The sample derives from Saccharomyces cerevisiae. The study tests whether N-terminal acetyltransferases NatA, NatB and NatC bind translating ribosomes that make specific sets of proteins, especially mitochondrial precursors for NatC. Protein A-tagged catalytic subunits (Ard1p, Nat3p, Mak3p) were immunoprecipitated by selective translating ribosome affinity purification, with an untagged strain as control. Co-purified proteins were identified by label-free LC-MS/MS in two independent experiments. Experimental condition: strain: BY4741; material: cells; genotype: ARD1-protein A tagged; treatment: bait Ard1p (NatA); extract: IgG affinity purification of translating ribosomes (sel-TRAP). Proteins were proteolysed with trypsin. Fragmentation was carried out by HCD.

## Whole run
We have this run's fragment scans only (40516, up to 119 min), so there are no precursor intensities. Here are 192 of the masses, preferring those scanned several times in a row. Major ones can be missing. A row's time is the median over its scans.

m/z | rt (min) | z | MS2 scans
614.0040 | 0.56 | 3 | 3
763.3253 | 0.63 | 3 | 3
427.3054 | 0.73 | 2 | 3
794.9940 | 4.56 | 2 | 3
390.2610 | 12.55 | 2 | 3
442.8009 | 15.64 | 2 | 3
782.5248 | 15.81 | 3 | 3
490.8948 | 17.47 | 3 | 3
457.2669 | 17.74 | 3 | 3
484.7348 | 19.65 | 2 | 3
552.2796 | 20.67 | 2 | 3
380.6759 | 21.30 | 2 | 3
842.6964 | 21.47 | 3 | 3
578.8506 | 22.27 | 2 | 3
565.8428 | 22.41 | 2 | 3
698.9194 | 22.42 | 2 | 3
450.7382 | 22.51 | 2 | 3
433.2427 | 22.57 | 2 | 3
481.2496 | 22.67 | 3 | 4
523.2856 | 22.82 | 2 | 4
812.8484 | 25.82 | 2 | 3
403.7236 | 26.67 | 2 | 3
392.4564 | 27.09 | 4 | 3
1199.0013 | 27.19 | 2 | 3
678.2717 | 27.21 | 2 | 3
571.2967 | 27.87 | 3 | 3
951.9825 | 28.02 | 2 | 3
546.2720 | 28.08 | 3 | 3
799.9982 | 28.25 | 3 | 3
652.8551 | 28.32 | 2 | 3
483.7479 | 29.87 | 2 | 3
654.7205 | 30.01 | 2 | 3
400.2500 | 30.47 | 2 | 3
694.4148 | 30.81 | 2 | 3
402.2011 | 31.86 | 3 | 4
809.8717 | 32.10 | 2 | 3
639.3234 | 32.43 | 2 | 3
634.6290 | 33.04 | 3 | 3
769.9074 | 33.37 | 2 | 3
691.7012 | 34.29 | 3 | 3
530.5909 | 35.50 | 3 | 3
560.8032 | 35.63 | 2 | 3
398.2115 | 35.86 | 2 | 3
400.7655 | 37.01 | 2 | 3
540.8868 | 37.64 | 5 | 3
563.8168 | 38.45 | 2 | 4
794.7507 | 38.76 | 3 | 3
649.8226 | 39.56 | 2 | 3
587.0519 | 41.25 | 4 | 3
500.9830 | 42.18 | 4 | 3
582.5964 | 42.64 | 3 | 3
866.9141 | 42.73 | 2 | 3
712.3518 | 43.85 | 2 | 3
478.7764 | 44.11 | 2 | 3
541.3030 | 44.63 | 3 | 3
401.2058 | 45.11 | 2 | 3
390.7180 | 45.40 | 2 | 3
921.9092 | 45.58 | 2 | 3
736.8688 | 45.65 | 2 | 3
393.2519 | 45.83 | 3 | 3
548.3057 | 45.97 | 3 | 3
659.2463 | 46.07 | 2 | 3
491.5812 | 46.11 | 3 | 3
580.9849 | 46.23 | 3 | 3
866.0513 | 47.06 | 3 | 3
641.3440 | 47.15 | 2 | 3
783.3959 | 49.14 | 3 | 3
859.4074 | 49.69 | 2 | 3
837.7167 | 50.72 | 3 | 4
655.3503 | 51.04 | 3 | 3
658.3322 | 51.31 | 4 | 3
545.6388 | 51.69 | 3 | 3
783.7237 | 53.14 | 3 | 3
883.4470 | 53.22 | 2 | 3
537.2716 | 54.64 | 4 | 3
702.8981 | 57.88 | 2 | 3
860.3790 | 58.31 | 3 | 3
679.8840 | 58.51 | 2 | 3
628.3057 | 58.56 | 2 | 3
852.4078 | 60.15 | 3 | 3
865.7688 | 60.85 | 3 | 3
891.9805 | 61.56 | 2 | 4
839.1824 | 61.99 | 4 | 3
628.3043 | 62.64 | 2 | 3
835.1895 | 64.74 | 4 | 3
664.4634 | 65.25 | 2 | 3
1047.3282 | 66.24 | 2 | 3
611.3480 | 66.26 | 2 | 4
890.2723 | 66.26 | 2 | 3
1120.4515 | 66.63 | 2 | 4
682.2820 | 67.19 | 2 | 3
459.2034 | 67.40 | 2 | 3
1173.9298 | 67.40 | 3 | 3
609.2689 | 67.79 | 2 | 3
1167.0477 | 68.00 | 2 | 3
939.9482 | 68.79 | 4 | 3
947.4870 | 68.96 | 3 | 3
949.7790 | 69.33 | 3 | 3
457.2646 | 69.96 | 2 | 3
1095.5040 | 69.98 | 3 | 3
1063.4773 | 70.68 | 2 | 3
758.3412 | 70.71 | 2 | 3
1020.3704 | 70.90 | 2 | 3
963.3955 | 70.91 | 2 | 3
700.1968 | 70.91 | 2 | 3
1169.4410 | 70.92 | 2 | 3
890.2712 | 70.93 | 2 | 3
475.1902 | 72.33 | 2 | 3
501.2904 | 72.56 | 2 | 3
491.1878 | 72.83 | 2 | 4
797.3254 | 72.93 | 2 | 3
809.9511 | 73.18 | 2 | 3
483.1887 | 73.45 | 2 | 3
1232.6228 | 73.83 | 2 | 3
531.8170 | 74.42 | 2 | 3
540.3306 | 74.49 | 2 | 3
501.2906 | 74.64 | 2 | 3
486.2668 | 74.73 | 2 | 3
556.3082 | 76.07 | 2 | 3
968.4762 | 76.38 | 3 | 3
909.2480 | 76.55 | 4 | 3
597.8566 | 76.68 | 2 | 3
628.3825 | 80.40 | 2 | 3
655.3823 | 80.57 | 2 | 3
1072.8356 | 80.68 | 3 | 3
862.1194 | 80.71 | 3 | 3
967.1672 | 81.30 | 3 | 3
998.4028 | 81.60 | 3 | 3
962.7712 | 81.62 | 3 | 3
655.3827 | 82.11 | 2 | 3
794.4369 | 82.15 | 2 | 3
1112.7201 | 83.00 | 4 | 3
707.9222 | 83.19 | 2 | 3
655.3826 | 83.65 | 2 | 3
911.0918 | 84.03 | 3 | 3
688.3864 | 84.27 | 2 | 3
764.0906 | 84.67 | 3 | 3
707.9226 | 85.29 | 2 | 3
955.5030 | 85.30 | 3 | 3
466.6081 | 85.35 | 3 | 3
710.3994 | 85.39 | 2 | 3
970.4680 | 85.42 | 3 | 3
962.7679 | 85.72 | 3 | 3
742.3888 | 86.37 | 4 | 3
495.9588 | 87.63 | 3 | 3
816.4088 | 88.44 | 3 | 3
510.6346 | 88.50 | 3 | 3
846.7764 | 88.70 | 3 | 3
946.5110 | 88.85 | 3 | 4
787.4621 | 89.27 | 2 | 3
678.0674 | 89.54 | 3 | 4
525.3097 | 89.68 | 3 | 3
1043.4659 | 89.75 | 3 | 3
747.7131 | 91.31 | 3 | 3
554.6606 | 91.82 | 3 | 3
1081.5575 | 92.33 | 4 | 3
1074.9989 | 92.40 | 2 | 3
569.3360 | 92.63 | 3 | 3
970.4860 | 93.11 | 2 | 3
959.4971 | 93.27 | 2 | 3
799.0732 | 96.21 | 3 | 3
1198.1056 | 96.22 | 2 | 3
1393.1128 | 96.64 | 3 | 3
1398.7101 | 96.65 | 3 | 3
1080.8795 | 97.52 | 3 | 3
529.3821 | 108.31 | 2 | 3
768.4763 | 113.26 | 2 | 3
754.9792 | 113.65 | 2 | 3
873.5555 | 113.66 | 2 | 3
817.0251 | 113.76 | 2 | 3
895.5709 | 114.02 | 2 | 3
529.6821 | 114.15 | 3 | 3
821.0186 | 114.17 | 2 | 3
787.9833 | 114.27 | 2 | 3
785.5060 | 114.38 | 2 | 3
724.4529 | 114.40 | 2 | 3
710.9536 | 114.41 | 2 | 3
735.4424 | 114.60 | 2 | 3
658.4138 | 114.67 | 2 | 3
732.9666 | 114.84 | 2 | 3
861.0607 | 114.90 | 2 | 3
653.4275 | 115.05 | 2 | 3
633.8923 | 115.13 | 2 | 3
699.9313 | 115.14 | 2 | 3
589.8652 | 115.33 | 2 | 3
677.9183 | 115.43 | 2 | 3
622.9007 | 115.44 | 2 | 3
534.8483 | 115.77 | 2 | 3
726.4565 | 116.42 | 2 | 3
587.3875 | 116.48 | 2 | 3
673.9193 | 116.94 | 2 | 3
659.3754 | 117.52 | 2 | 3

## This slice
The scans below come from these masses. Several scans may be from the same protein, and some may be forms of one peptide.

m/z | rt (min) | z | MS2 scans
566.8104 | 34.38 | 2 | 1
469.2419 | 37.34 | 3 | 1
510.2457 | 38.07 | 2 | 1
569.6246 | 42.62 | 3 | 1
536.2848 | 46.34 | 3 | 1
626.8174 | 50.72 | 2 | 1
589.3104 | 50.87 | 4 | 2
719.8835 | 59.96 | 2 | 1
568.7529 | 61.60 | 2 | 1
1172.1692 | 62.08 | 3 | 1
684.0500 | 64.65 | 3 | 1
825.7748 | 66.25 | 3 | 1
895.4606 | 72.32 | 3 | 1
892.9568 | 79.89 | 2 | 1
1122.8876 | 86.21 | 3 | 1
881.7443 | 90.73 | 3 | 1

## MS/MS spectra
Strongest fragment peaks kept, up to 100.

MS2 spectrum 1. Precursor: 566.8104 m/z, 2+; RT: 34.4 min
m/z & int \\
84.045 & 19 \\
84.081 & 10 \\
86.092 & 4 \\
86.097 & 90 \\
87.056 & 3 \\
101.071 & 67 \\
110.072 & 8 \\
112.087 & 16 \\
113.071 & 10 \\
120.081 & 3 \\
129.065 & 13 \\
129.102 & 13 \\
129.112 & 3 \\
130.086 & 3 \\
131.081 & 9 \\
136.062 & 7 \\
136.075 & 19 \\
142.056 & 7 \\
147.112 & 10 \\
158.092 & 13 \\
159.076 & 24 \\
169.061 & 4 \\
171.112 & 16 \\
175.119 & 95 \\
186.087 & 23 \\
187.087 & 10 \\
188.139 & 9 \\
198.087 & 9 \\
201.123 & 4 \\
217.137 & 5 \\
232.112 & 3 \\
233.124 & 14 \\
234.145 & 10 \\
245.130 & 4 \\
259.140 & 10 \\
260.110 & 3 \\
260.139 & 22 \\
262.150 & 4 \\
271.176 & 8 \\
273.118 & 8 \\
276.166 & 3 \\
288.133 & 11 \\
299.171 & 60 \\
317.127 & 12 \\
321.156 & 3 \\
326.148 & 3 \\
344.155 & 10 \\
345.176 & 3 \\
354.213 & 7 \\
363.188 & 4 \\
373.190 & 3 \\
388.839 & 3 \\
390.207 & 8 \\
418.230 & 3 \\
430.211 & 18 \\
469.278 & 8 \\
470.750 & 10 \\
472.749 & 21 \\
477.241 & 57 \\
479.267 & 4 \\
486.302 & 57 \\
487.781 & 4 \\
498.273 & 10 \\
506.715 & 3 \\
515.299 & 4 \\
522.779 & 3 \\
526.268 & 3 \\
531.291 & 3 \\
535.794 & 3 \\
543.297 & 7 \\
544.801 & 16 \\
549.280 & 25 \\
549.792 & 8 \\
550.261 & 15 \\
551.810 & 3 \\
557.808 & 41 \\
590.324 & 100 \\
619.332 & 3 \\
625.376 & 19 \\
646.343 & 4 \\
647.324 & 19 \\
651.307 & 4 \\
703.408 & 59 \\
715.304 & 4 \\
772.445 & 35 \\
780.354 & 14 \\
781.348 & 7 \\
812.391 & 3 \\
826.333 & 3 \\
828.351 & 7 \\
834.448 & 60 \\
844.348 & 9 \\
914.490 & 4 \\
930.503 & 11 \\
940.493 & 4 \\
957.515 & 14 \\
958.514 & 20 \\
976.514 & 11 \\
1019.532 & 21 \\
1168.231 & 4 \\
Marked peaks: 84.045 [immonium Q-NH3], 86.097 [immonium L/I], 101.071 [immonium Q], 112.087 [immonium R-NH3], 129.112 [immonium R], 158.092 [y1-NH3], 171.112 [b2], 175.119 [y1], 186.087 [internal GQ], 201.123 [internal IS], 217.137 [internal MI-CO], 245.130 [internal MI], 262.150 [y2], 271.176 [a3], 299.171 [b3], 317.127 [internal GQM], 373.190 [internal QMI], 390.207 [y3], 430.211 [b4], 472.749 [y8-H2O++], 477.241 [y4], 515.299 [a5], 526.268 [b5-NH3], 543.297 [b5], 557.808 [precursor-H2O++], 590.324 [y5], 703.408 [y6], 834.448 [y7], 940.493 [b9-H2O], 1019.532 [y9]
Possible identities: {"LGQMIISQSR": "99%"}

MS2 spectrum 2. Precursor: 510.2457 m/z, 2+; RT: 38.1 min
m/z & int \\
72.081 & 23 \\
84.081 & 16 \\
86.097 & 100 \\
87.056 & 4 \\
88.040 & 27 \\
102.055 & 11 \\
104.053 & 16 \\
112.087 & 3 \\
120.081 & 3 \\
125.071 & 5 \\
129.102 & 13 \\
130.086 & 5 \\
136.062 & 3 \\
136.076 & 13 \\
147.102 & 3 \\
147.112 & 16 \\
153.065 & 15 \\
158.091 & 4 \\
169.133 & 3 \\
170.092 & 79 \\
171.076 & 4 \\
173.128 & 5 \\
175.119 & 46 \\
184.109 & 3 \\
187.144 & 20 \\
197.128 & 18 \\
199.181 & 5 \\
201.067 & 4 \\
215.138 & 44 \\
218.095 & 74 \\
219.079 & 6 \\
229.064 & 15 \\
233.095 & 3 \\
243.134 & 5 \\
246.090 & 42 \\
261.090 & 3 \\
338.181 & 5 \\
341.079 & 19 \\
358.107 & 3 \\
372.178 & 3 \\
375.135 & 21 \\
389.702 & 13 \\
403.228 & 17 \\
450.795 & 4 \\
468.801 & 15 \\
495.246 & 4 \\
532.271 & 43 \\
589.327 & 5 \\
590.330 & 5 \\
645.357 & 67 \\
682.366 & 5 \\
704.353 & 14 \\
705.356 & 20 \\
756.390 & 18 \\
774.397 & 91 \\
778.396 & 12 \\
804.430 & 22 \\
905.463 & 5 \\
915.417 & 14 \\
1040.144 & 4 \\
Marked peaks: 86.097 [immonium L/I], 87.056 [a1], 88.040 [immonium D], 102.055 [immonium E], 104.053 [immonium M], 112.087 [immonium R-NH3], 158.091 [y1-NH3], 175.119 [y1], 215.138 [internal EI-CO], 218.095 [a2], 229.064 [b2-NH3], 233.095 [internal ME-CO], 243.134 [internal EI], 246.090 [b2], 261.090 [internal ME], 358.107 [b3-NH3], 372.178 [internal EIE], 375.135 [b3], 403.228 [y3], 532.271 [y4], 645.357 [y5], 756.390 [y6-H2O], 774.397 [y6]
Possible identities: {"NMEIELDR": "99%"}

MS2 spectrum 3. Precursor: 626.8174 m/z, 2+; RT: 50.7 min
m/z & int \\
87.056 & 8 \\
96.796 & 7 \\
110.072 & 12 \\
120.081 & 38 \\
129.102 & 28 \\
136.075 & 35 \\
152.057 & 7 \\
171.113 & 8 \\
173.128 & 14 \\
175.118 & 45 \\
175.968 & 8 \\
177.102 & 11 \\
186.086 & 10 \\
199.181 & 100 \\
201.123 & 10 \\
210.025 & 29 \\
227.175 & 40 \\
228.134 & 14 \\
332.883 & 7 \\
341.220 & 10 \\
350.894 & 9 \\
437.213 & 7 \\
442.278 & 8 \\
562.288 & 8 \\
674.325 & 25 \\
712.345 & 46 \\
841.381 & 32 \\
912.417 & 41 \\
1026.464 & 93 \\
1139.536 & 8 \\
Marked peaks: 87.056 [immonium N], 120.081 [immonium F], 175.118 [y1], 186.086 [internal NA], 199.181 [a2], 227.175 [b2], 228.134 [internal LN], 341.220 [b3], 437.213 [y3], 712.345 [y5], 841.381 [y6], 912.417 [y7], 1026.464 [y8], 1139.536 [y9]
Possible identities: {"ILNAEFQFDR": "99%"}

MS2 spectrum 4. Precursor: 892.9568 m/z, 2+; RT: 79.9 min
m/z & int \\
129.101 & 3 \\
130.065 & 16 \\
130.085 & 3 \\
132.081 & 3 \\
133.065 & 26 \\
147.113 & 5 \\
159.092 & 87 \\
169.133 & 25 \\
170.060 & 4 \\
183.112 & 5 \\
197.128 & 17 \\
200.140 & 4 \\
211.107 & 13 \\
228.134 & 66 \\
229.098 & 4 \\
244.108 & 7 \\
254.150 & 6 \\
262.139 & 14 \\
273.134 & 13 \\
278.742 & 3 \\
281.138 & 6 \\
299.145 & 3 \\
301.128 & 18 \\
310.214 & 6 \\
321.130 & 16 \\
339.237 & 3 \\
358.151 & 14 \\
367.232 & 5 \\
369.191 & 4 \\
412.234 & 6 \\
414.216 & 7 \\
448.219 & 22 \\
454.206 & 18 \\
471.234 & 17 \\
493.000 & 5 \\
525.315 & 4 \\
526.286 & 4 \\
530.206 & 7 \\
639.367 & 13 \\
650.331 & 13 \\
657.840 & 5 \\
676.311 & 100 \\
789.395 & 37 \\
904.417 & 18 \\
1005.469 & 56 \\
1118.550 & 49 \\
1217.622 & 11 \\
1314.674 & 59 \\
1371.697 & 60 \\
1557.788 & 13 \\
Marked peaks: 129.101 [y1-H2O], 130.085 [y1-NH3], 147.113 [y1], 159.092 [immonium W], 169.133 [internal PV-CO], 197.128 [internal PV], 200.140 [a2], 211.107 [b2-NH3], 228.134 [b2], 229.098 [internal PM], 244.108 [internal WG], 254.150 [internal GPV], 262.139 [y2], 273.134 [internal NW-CO], 301.128 [internal NW], 310.214 [internal PVL], 358.151 [internal NWG], 367.232 [internal GPVL], 414.216 [b3], 448.219 [y3], 454.206 [b4-NH3], 471.234 [b4], 526.286 [internal PVLTD], 530.206 [internal PMWD], 639.367 [internal PVLTDL], 650.331 [b6-NH3], 657.840 [y11++], 676.311 [y5], 789.395 [y6], 904.417 [y7], 1005.469 [y8], 1118.550 [y9], 1217.622 [y10], 1314.674 [y11], 1371.697 [y12]
Possible identities: {"INWGPVLTDLPMWDK": "99%"}

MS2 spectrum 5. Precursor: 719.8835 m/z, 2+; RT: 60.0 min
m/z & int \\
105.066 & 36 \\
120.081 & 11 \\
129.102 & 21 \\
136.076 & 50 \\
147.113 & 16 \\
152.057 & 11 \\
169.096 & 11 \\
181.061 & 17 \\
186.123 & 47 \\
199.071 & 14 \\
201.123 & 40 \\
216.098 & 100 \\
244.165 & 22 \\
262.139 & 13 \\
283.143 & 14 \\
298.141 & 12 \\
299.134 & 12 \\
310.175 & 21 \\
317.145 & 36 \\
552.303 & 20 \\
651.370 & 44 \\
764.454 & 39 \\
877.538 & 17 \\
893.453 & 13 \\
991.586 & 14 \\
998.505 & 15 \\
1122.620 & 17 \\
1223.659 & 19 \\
Marked peaks: 129.102 [y1-H2O], 136.076 [immonium Y], 147.113 [y1], 199.071 [b2-NH3], 216.098 [b2], 299.134 [b3-H2O], 310.175 [y2], 317.145 [b3], 552.303 [y4], 651.370 [y5], 764.454 [y6], 877.538 [y7], 991.586 [y8], 998.505 [b9-H2O], 1122.620 [y9], 1223.659 [y10]
Possible identities: {"SQTMNLIVEIYK": "99%"}

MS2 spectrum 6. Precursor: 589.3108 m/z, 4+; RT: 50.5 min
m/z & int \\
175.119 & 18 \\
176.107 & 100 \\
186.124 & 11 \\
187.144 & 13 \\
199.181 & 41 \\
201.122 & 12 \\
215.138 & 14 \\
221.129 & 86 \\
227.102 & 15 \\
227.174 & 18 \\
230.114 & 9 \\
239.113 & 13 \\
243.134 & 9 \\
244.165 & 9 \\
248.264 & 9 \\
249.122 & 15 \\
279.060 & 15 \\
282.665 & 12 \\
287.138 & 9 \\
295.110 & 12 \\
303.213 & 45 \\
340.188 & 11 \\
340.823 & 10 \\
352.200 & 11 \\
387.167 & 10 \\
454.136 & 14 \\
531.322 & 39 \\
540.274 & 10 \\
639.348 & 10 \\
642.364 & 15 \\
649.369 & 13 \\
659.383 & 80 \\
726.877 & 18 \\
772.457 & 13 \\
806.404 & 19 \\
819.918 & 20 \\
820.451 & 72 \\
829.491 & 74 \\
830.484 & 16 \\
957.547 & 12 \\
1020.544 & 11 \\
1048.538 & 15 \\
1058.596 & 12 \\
Marked peaks: 187.144 [internal LT-CO], 199.181 [internal LI-CO], 215.138 [internal LT], 221.129 [a2], 227.102 [internal PE], 227.174 [internal LI], 230.114 [internal TQ], 239.113 [internal TH], 243.134 [internal EL], 249.122 [b2], 303.213 [y2], 340.188 [internal PEL], 352.200 [internal LTH], 531.322 [y4], 642.364 [y5-NH3], 659.383 [y5], 772.457 [y6], 820.451 [y14++], 829.491 [y7], 957.547 [y8], 1058.596 [y9]
Possible identities: {"FTDLTHPELIETQGLQIDRK": "90%"}

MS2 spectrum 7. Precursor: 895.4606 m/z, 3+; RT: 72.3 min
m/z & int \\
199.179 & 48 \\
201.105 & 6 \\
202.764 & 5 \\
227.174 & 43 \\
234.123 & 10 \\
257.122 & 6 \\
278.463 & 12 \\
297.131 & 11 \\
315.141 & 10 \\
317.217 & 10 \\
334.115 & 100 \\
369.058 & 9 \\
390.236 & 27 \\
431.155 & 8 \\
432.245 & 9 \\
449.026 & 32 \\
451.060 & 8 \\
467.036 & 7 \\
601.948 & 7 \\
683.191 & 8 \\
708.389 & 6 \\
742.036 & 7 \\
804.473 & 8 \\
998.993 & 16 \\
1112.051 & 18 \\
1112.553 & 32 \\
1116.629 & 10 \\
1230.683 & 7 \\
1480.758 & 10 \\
Marked peaks: 199.179 [a2], 227.174 [b2], 317.217 [y3], 390.236 [b3], 431.155 [internal PMSD], 432.245 [y4], 708.389 [y6], 1112.051 [y21++], 1112.553 [y21++ M+1], 1480.758 [y13]
Possible identities: {"LIYAPMSDVGGVLMDKDAVYIDIGK as its M+1 isotope": "90%"}

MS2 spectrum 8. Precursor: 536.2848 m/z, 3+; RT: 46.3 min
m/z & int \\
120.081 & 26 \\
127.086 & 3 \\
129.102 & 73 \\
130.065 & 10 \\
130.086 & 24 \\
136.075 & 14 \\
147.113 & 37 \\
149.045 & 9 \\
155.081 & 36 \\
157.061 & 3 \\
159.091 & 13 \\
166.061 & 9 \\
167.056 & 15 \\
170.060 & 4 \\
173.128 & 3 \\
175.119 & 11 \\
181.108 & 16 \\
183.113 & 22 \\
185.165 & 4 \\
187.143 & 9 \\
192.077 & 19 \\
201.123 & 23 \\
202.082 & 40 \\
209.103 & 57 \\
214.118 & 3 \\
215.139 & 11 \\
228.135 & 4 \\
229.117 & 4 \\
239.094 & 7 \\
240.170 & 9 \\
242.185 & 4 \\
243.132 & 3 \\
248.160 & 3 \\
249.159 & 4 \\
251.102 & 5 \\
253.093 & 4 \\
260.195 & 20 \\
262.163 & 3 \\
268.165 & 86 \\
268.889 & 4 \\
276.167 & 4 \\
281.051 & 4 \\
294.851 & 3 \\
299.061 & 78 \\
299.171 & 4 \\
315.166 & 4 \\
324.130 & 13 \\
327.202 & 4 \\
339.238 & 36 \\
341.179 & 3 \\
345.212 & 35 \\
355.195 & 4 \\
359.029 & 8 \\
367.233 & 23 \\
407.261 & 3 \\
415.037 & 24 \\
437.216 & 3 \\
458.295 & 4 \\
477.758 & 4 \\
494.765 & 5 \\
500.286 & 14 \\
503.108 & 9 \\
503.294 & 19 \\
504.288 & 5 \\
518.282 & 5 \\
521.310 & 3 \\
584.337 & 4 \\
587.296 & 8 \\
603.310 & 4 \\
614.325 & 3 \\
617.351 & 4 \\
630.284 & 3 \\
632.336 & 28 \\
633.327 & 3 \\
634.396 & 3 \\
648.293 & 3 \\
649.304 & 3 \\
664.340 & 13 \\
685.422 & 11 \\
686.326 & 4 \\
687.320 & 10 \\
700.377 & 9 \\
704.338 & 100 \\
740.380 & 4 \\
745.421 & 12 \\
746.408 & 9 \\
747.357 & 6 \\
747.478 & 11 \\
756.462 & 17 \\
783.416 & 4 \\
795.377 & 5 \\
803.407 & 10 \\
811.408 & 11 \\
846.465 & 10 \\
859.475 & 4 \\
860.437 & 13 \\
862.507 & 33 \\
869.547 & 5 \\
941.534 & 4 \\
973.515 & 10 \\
Marked peaks: 136.075 [immonium Y], 175.119 [y1], 251.102 [a2], 276.167 [y2], 503.294 [y4], 614.325 [y5-H2O], 630.284 [b6-H2O], 632.336 [y5], 648.293 [b6], 745.421 [y6], 746.408 [y13++], 846.465 [y7], 941.534 [y8-H2O]
Possible identities: {"DYKPGSITLENITR": "85%"}
Likely co-fragmented peptide: AHDLLNFIK [z=2] - 147.113 [y1], 209.103 [b2], 260.195 [y2], 324.130 [b3], 437.216 [b4], 521.310 [y4], 634.396 [y5], 664.340 [b6], 747.478 [y6], 811.408 [b7], 862.507 [y7]

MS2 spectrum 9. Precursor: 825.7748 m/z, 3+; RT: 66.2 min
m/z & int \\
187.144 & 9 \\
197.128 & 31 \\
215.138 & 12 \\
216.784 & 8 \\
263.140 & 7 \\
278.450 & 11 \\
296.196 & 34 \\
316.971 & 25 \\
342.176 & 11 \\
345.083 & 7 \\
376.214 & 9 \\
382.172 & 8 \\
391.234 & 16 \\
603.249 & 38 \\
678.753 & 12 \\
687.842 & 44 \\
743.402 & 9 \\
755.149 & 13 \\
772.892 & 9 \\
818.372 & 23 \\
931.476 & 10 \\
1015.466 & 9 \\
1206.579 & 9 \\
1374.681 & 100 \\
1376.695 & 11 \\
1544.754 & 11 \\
Marked peaks: 187.144 [a2], 197.128 [b2-H2O], 215.138 [b2], 296.196 [b3-H2O], 342.176 [internal LNN], 376.214 [y3], 687.842 [y12++], 772.892 [y14++], 818.372 [y7], 931.476 [y8], 1206.579 [y10], 1374.681 [y12], 1544.754 [y14]
Possible identities: {"LTVYLNNLGIPAFQIHSSMTQK": "90%"}

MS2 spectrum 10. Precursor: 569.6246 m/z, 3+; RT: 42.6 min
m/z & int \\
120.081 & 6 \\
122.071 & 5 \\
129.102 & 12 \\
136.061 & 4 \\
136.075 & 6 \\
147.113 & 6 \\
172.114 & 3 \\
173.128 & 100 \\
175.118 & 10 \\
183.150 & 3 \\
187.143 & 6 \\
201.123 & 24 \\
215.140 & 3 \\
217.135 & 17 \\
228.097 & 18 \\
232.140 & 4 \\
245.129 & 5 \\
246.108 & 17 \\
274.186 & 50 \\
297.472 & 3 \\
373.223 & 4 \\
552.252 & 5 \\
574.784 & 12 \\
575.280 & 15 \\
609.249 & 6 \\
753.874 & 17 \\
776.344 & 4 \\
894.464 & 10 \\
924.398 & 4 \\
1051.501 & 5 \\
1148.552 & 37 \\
Marked peaks: 120.081 [immonium F], 173.128 [a2], 175.118 [y1], 201.123 [b2], 217.135 [internal PF-CO], 228.097 [internal SSA-H2O], 245.129 [internal PF], 246.108 [internal SSA], 274.186 [y2], 373.223 [internal PFK], 574.784 [y9++], 575.280 [y9++ M+1], 753.874 [y13++], 776.344 [y6], 1051.501 [y8], 1148.552 [y9]
Possible identities: {"SLSSALPFKEEEDVR": "90%"}

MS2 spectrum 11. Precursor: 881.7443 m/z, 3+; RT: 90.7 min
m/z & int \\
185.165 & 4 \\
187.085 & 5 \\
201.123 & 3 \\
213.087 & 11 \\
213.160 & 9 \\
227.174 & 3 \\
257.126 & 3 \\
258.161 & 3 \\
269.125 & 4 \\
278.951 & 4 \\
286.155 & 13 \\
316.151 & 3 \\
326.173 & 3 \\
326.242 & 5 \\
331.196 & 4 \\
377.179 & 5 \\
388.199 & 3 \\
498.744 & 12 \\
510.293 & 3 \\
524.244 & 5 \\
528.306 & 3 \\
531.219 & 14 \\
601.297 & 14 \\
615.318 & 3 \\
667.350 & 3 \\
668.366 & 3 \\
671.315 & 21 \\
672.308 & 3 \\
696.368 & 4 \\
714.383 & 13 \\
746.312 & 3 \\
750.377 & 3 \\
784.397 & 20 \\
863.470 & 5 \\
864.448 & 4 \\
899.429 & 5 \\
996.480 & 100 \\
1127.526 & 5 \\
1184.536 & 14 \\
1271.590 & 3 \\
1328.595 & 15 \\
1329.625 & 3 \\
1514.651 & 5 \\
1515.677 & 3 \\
Marked peaks: 201.123 [internal SL], 213.087 [internal PD], 258.161 [a2], 269.125 [internal PNG], 286.155 [b2], 316.151 [internal SLD], 326.173 [internal DIP], 377.179 [y3], 498.744 [y8++], 524.244 [y4], 531.219 [internal PNGFD], 601.297 [b5], 671.315 [y5], 696.368 [b6-H2O], 714.383 [b6], 784.397 [y6], 899.429 [y7], 996.480 [y8], 1127.526 [y9], 1184.536 [y10], 1271.590 [y11], 1328.595 [y12], 1514.651 [y14]
Possible identities: {"VWSLDIPNGFDAGSGMPDIFFSDR": "99%"}

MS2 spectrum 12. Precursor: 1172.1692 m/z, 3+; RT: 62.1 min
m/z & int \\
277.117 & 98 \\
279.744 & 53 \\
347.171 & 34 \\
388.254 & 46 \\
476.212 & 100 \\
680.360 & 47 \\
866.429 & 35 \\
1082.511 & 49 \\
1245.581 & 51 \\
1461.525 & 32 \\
Marked peaks: 277.117 [internal FE], 347.171 [b3], 388.254 [y3], 476.212 [b4], 680.360 [y5], 866.429 [y6], 1082.511 [y8], 1245.581 [y9]
Possible identities: {"AQFEIEEGENFKEDDENNEYDTWYELQK as its M+2 isotope": "70%", "AQFEIEEGENFKEDDEN(deam)NEYDTWYELQK as its M+1 isotope": "10%", "AQFEIEEGEN(deam)FKEDDENNEYDTWYELQK as its M+1 isotope": "5%", "AQFEIEEGENFKEDDENN(deam)EYDTWYELQK as its M+1 isotope": "5%"}
Deamidation and a 13C precursor both add about 1 Da.

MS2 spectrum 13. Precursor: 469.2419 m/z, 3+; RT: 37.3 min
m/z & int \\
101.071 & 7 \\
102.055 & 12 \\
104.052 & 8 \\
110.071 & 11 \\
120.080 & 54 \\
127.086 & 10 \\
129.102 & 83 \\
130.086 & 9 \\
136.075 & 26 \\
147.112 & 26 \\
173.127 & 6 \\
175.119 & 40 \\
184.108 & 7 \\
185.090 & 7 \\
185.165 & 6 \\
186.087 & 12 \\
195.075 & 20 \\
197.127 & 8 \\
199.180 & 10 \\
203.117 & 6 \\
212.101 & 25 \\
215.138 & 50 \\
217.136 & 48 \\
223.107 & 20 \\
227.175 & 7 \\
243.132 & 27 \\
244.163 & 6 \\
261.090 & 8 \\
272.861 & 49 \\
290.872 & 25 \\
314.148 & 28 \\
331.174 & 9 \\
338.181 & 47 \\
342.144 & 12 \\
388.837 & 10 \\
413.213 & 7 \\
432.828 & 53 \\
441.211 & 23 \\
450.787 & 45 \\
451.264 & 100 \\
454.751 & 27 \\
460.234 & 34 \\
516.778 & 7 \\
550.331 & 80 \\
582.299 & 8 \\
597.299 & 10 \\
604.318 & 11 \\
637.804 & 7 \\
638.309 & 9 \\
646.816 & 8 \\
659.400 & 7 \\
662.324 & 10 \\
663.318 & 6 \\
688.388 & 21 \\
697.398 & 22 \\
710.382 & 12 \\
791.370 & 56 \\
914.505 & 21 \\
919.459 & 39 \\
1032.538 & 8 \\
Marked peaks: 102.055 [immonium E], 104.052 [immonium M], 175.119 [y1], 215.138 [a2], 243.132 [b2], 460.234 [y7++], 516.778 [y8++], 582.299 [y9++], 637.804 [y10-H2O++], 638.309 [y10-NH3++], 646.816 [y10++], 662.324 [y5], 791.370 [y6], 919.459 [y7], 1032.538 [y8]
Possible identities: {"IEMIKENEMLR": "99%"}

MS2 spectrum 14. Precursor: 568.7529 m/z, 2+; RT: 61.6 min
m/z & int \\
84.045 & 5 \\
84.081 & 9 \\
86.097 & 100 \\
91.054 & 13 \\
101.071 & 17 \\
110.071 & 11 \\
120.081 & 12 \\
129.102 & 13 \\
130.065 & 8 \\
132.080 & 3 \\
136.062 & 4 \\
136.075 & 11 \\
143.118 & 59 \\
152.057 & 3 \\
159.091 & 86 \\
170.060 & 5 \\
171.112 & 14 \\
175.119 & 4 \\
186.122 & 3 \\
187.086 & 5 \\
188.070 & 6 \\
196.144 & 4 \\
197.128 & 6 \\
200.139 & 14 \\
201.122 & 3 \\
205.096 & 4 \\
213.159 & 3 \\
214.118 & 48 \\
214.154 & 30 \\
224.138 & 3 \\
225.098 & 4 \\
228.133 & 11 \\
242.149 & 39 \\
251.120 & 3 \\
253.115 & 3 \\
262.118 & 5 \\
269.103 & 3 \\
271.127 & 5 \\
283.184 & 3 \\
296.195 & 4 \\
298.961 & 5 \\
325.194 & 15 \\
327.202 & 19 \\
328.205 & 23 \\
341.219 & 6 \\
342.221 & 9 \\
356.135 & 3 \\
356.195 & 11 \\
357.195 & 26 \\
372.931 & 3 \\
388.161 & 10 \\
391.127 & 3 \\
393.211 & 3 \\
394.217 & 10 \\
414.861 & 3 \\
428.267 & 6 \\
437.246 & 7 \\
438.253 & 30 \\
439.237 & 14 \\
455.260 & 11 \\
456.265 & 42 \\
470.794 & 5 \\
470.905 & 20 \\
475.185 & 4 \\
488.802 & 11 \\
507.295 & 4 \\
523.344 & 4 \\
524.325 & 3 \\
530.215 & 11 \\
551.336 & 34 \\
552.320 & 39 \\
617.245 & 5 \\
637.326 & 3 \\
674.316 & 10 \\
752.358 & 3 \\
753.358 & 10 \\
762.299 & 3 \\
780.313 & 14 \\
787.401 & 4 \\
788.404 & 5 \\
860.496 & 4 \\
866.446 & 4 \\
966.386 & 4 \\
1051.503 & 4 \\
Marked peaks: 86.097 [immonium L/I], 110.071 [immonium H], 136.075 [immonium Y], 143.118 [a2], 159.091 [immonium W], 171.112 [b2], 187.086 [y1-H2O], 205.096 [y1], 262.118 [y2], 356.135 [internal SHM], 357.195 [b3], 388.161 [internal YSH], 530.215 [y4], 617.245 [y5], 762.299 [y6-H2O], 780.313 [y6], 966.386 [y7]
Possible identities: {"GLWYSHMGW": "85%"}

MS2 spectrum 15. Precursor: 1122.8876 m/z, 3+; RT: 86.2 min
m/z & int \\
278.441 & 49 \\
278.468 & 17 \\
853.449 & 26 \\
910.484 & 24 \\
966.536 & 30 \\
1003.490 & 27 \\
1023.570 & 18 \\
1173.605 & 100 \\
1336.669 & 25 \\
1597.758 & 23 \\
Marked peaks: 853.449 [b7], 966.536 [b8], 1003.490 [y9], 1173.605 [y11], 1336.669 [y12], 1597.758 [y15]
Possible identities: {"LNWKPVDIPDTLDDFGGFYGLEEIDGVDVK": "60%"}

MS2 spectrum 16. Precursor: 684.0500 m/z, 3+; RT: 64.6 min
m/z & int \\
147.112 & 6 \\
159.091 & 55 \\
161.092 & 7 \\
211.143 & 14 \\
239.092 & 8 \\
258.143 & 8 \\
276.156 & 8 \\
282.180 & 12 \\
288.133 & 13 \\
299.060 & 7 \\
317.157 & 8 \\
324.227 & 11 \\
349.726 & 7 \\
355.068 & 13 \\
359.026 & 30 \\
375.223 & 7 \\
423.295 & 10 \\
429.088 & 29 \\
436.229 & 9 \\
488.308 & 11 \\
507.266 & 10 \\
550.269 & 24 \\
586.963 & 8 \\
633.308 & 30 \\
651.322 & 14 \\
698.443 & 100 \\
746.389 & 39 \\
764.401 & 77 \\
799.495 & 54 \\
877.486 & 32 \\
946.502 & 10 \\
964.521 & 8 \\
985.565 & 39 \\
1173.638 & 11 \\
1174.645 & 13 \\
Marked peaks: 147.112 [y1], 159.091 [immonium W], 211.143 [internal PL], 258.143 [y2-H2O], 276.156 [y2], 288.133 [internal TW], 317.157 [b6-H2O++], 324.227 [internal PLL], 349.726 [y6++], 375.223 [y3], 423.295 [internal PLLV], 436.229 [internal AHNI], 488.308 [y4], 550.269 [b5], 633.308 [b6-H2O], 651.322 [b6], 698.443 [y6], 746.389 [b7-H2O], 764.401 [b7], 799.495 [y7], 877.486 [b8], 946.502 [b9-H2O], 964.521 [b9], 985.565 [y8], 1173.638 [y10], 1174.645 [y10 M+1]
Possible identities: {"NAHNITLISTWTPLLVEK": "99%"}

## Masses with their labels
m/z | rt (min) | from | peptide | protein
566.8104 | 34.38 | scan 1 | LGQMIISQSR | EDC3
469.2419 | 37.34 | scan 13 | IEMIKENEMLR | STU2
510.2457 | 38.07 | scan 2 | NMEIELDR | STU2
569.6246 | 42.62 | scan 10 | SLSSALPFKEEEDVR | STU2
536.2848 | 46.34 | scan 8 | DYKPGSITLENITR | MED1
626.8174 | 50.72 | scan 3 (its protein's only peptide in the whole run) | ILNAEFQFDR | PSP1 (or a close relative) (rests on one peptide)
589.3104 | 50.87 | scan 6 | FTDLTHPELIETQGLQIDRK | BMS1
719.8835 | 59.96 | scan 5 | SQTMNLIVEIYK | STU2
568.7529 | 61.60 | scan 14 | GLWYSHMGW | OLE1
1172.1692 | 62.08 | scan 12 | AQFEIEEGENFKEDDENNEYDTWYELQK as its M+2 isotope (uncertain) | BMS1
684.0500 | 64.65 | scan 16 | NAHNITLISTWTPLLVEK | STU2
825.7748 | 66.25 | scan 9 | LTVYLNNLGIPAFQIHSSMTQK | MAK5
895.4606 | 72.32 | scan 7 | LIYAPMSDVGGVLMDKDAVYIDIGK as its M+1 isotope | BMS1
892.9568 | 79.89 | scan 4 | INWGPVLTDLPMWDK | OLE1
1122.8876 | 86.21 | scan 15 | LNWKPVDIPDTLDDFGGFYGLEEIDGVDVK (uncertain) | MAK5, if the peptide is right
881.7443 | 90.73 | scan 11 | VWSLDIPNGFDAGSGMPDIFFSDR | EDC3

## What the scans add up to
- Scans 1 and 11: 2 peptides of Enhancer of mRNA-decapping protein 3 (EDC3, P39998). These scans cover residues 249-258 and 462-485 of its 551 residues.
- Scans 2, 5, 10, 13 and 16: 5 peptides of Protein STU2 (STU2, P46675). These scans cover residues 93-110, 201-212, 697-707, 747-754 and 787-801 of its 888 residues.
- Scans 4 and 14: 2 peptides of Acyl-CoA desaturase 1 (OLE1, P21147). These scans cover residues 217-225 and 400-414 of its 510 residues.
- Scans 6, 7 and 12: 3 peptides of Ribosome biogenesis protein BMS1 (BMS1, Q08965). These scans cover residues 249-268, 353-377 and 728-755 of its 1183 residues.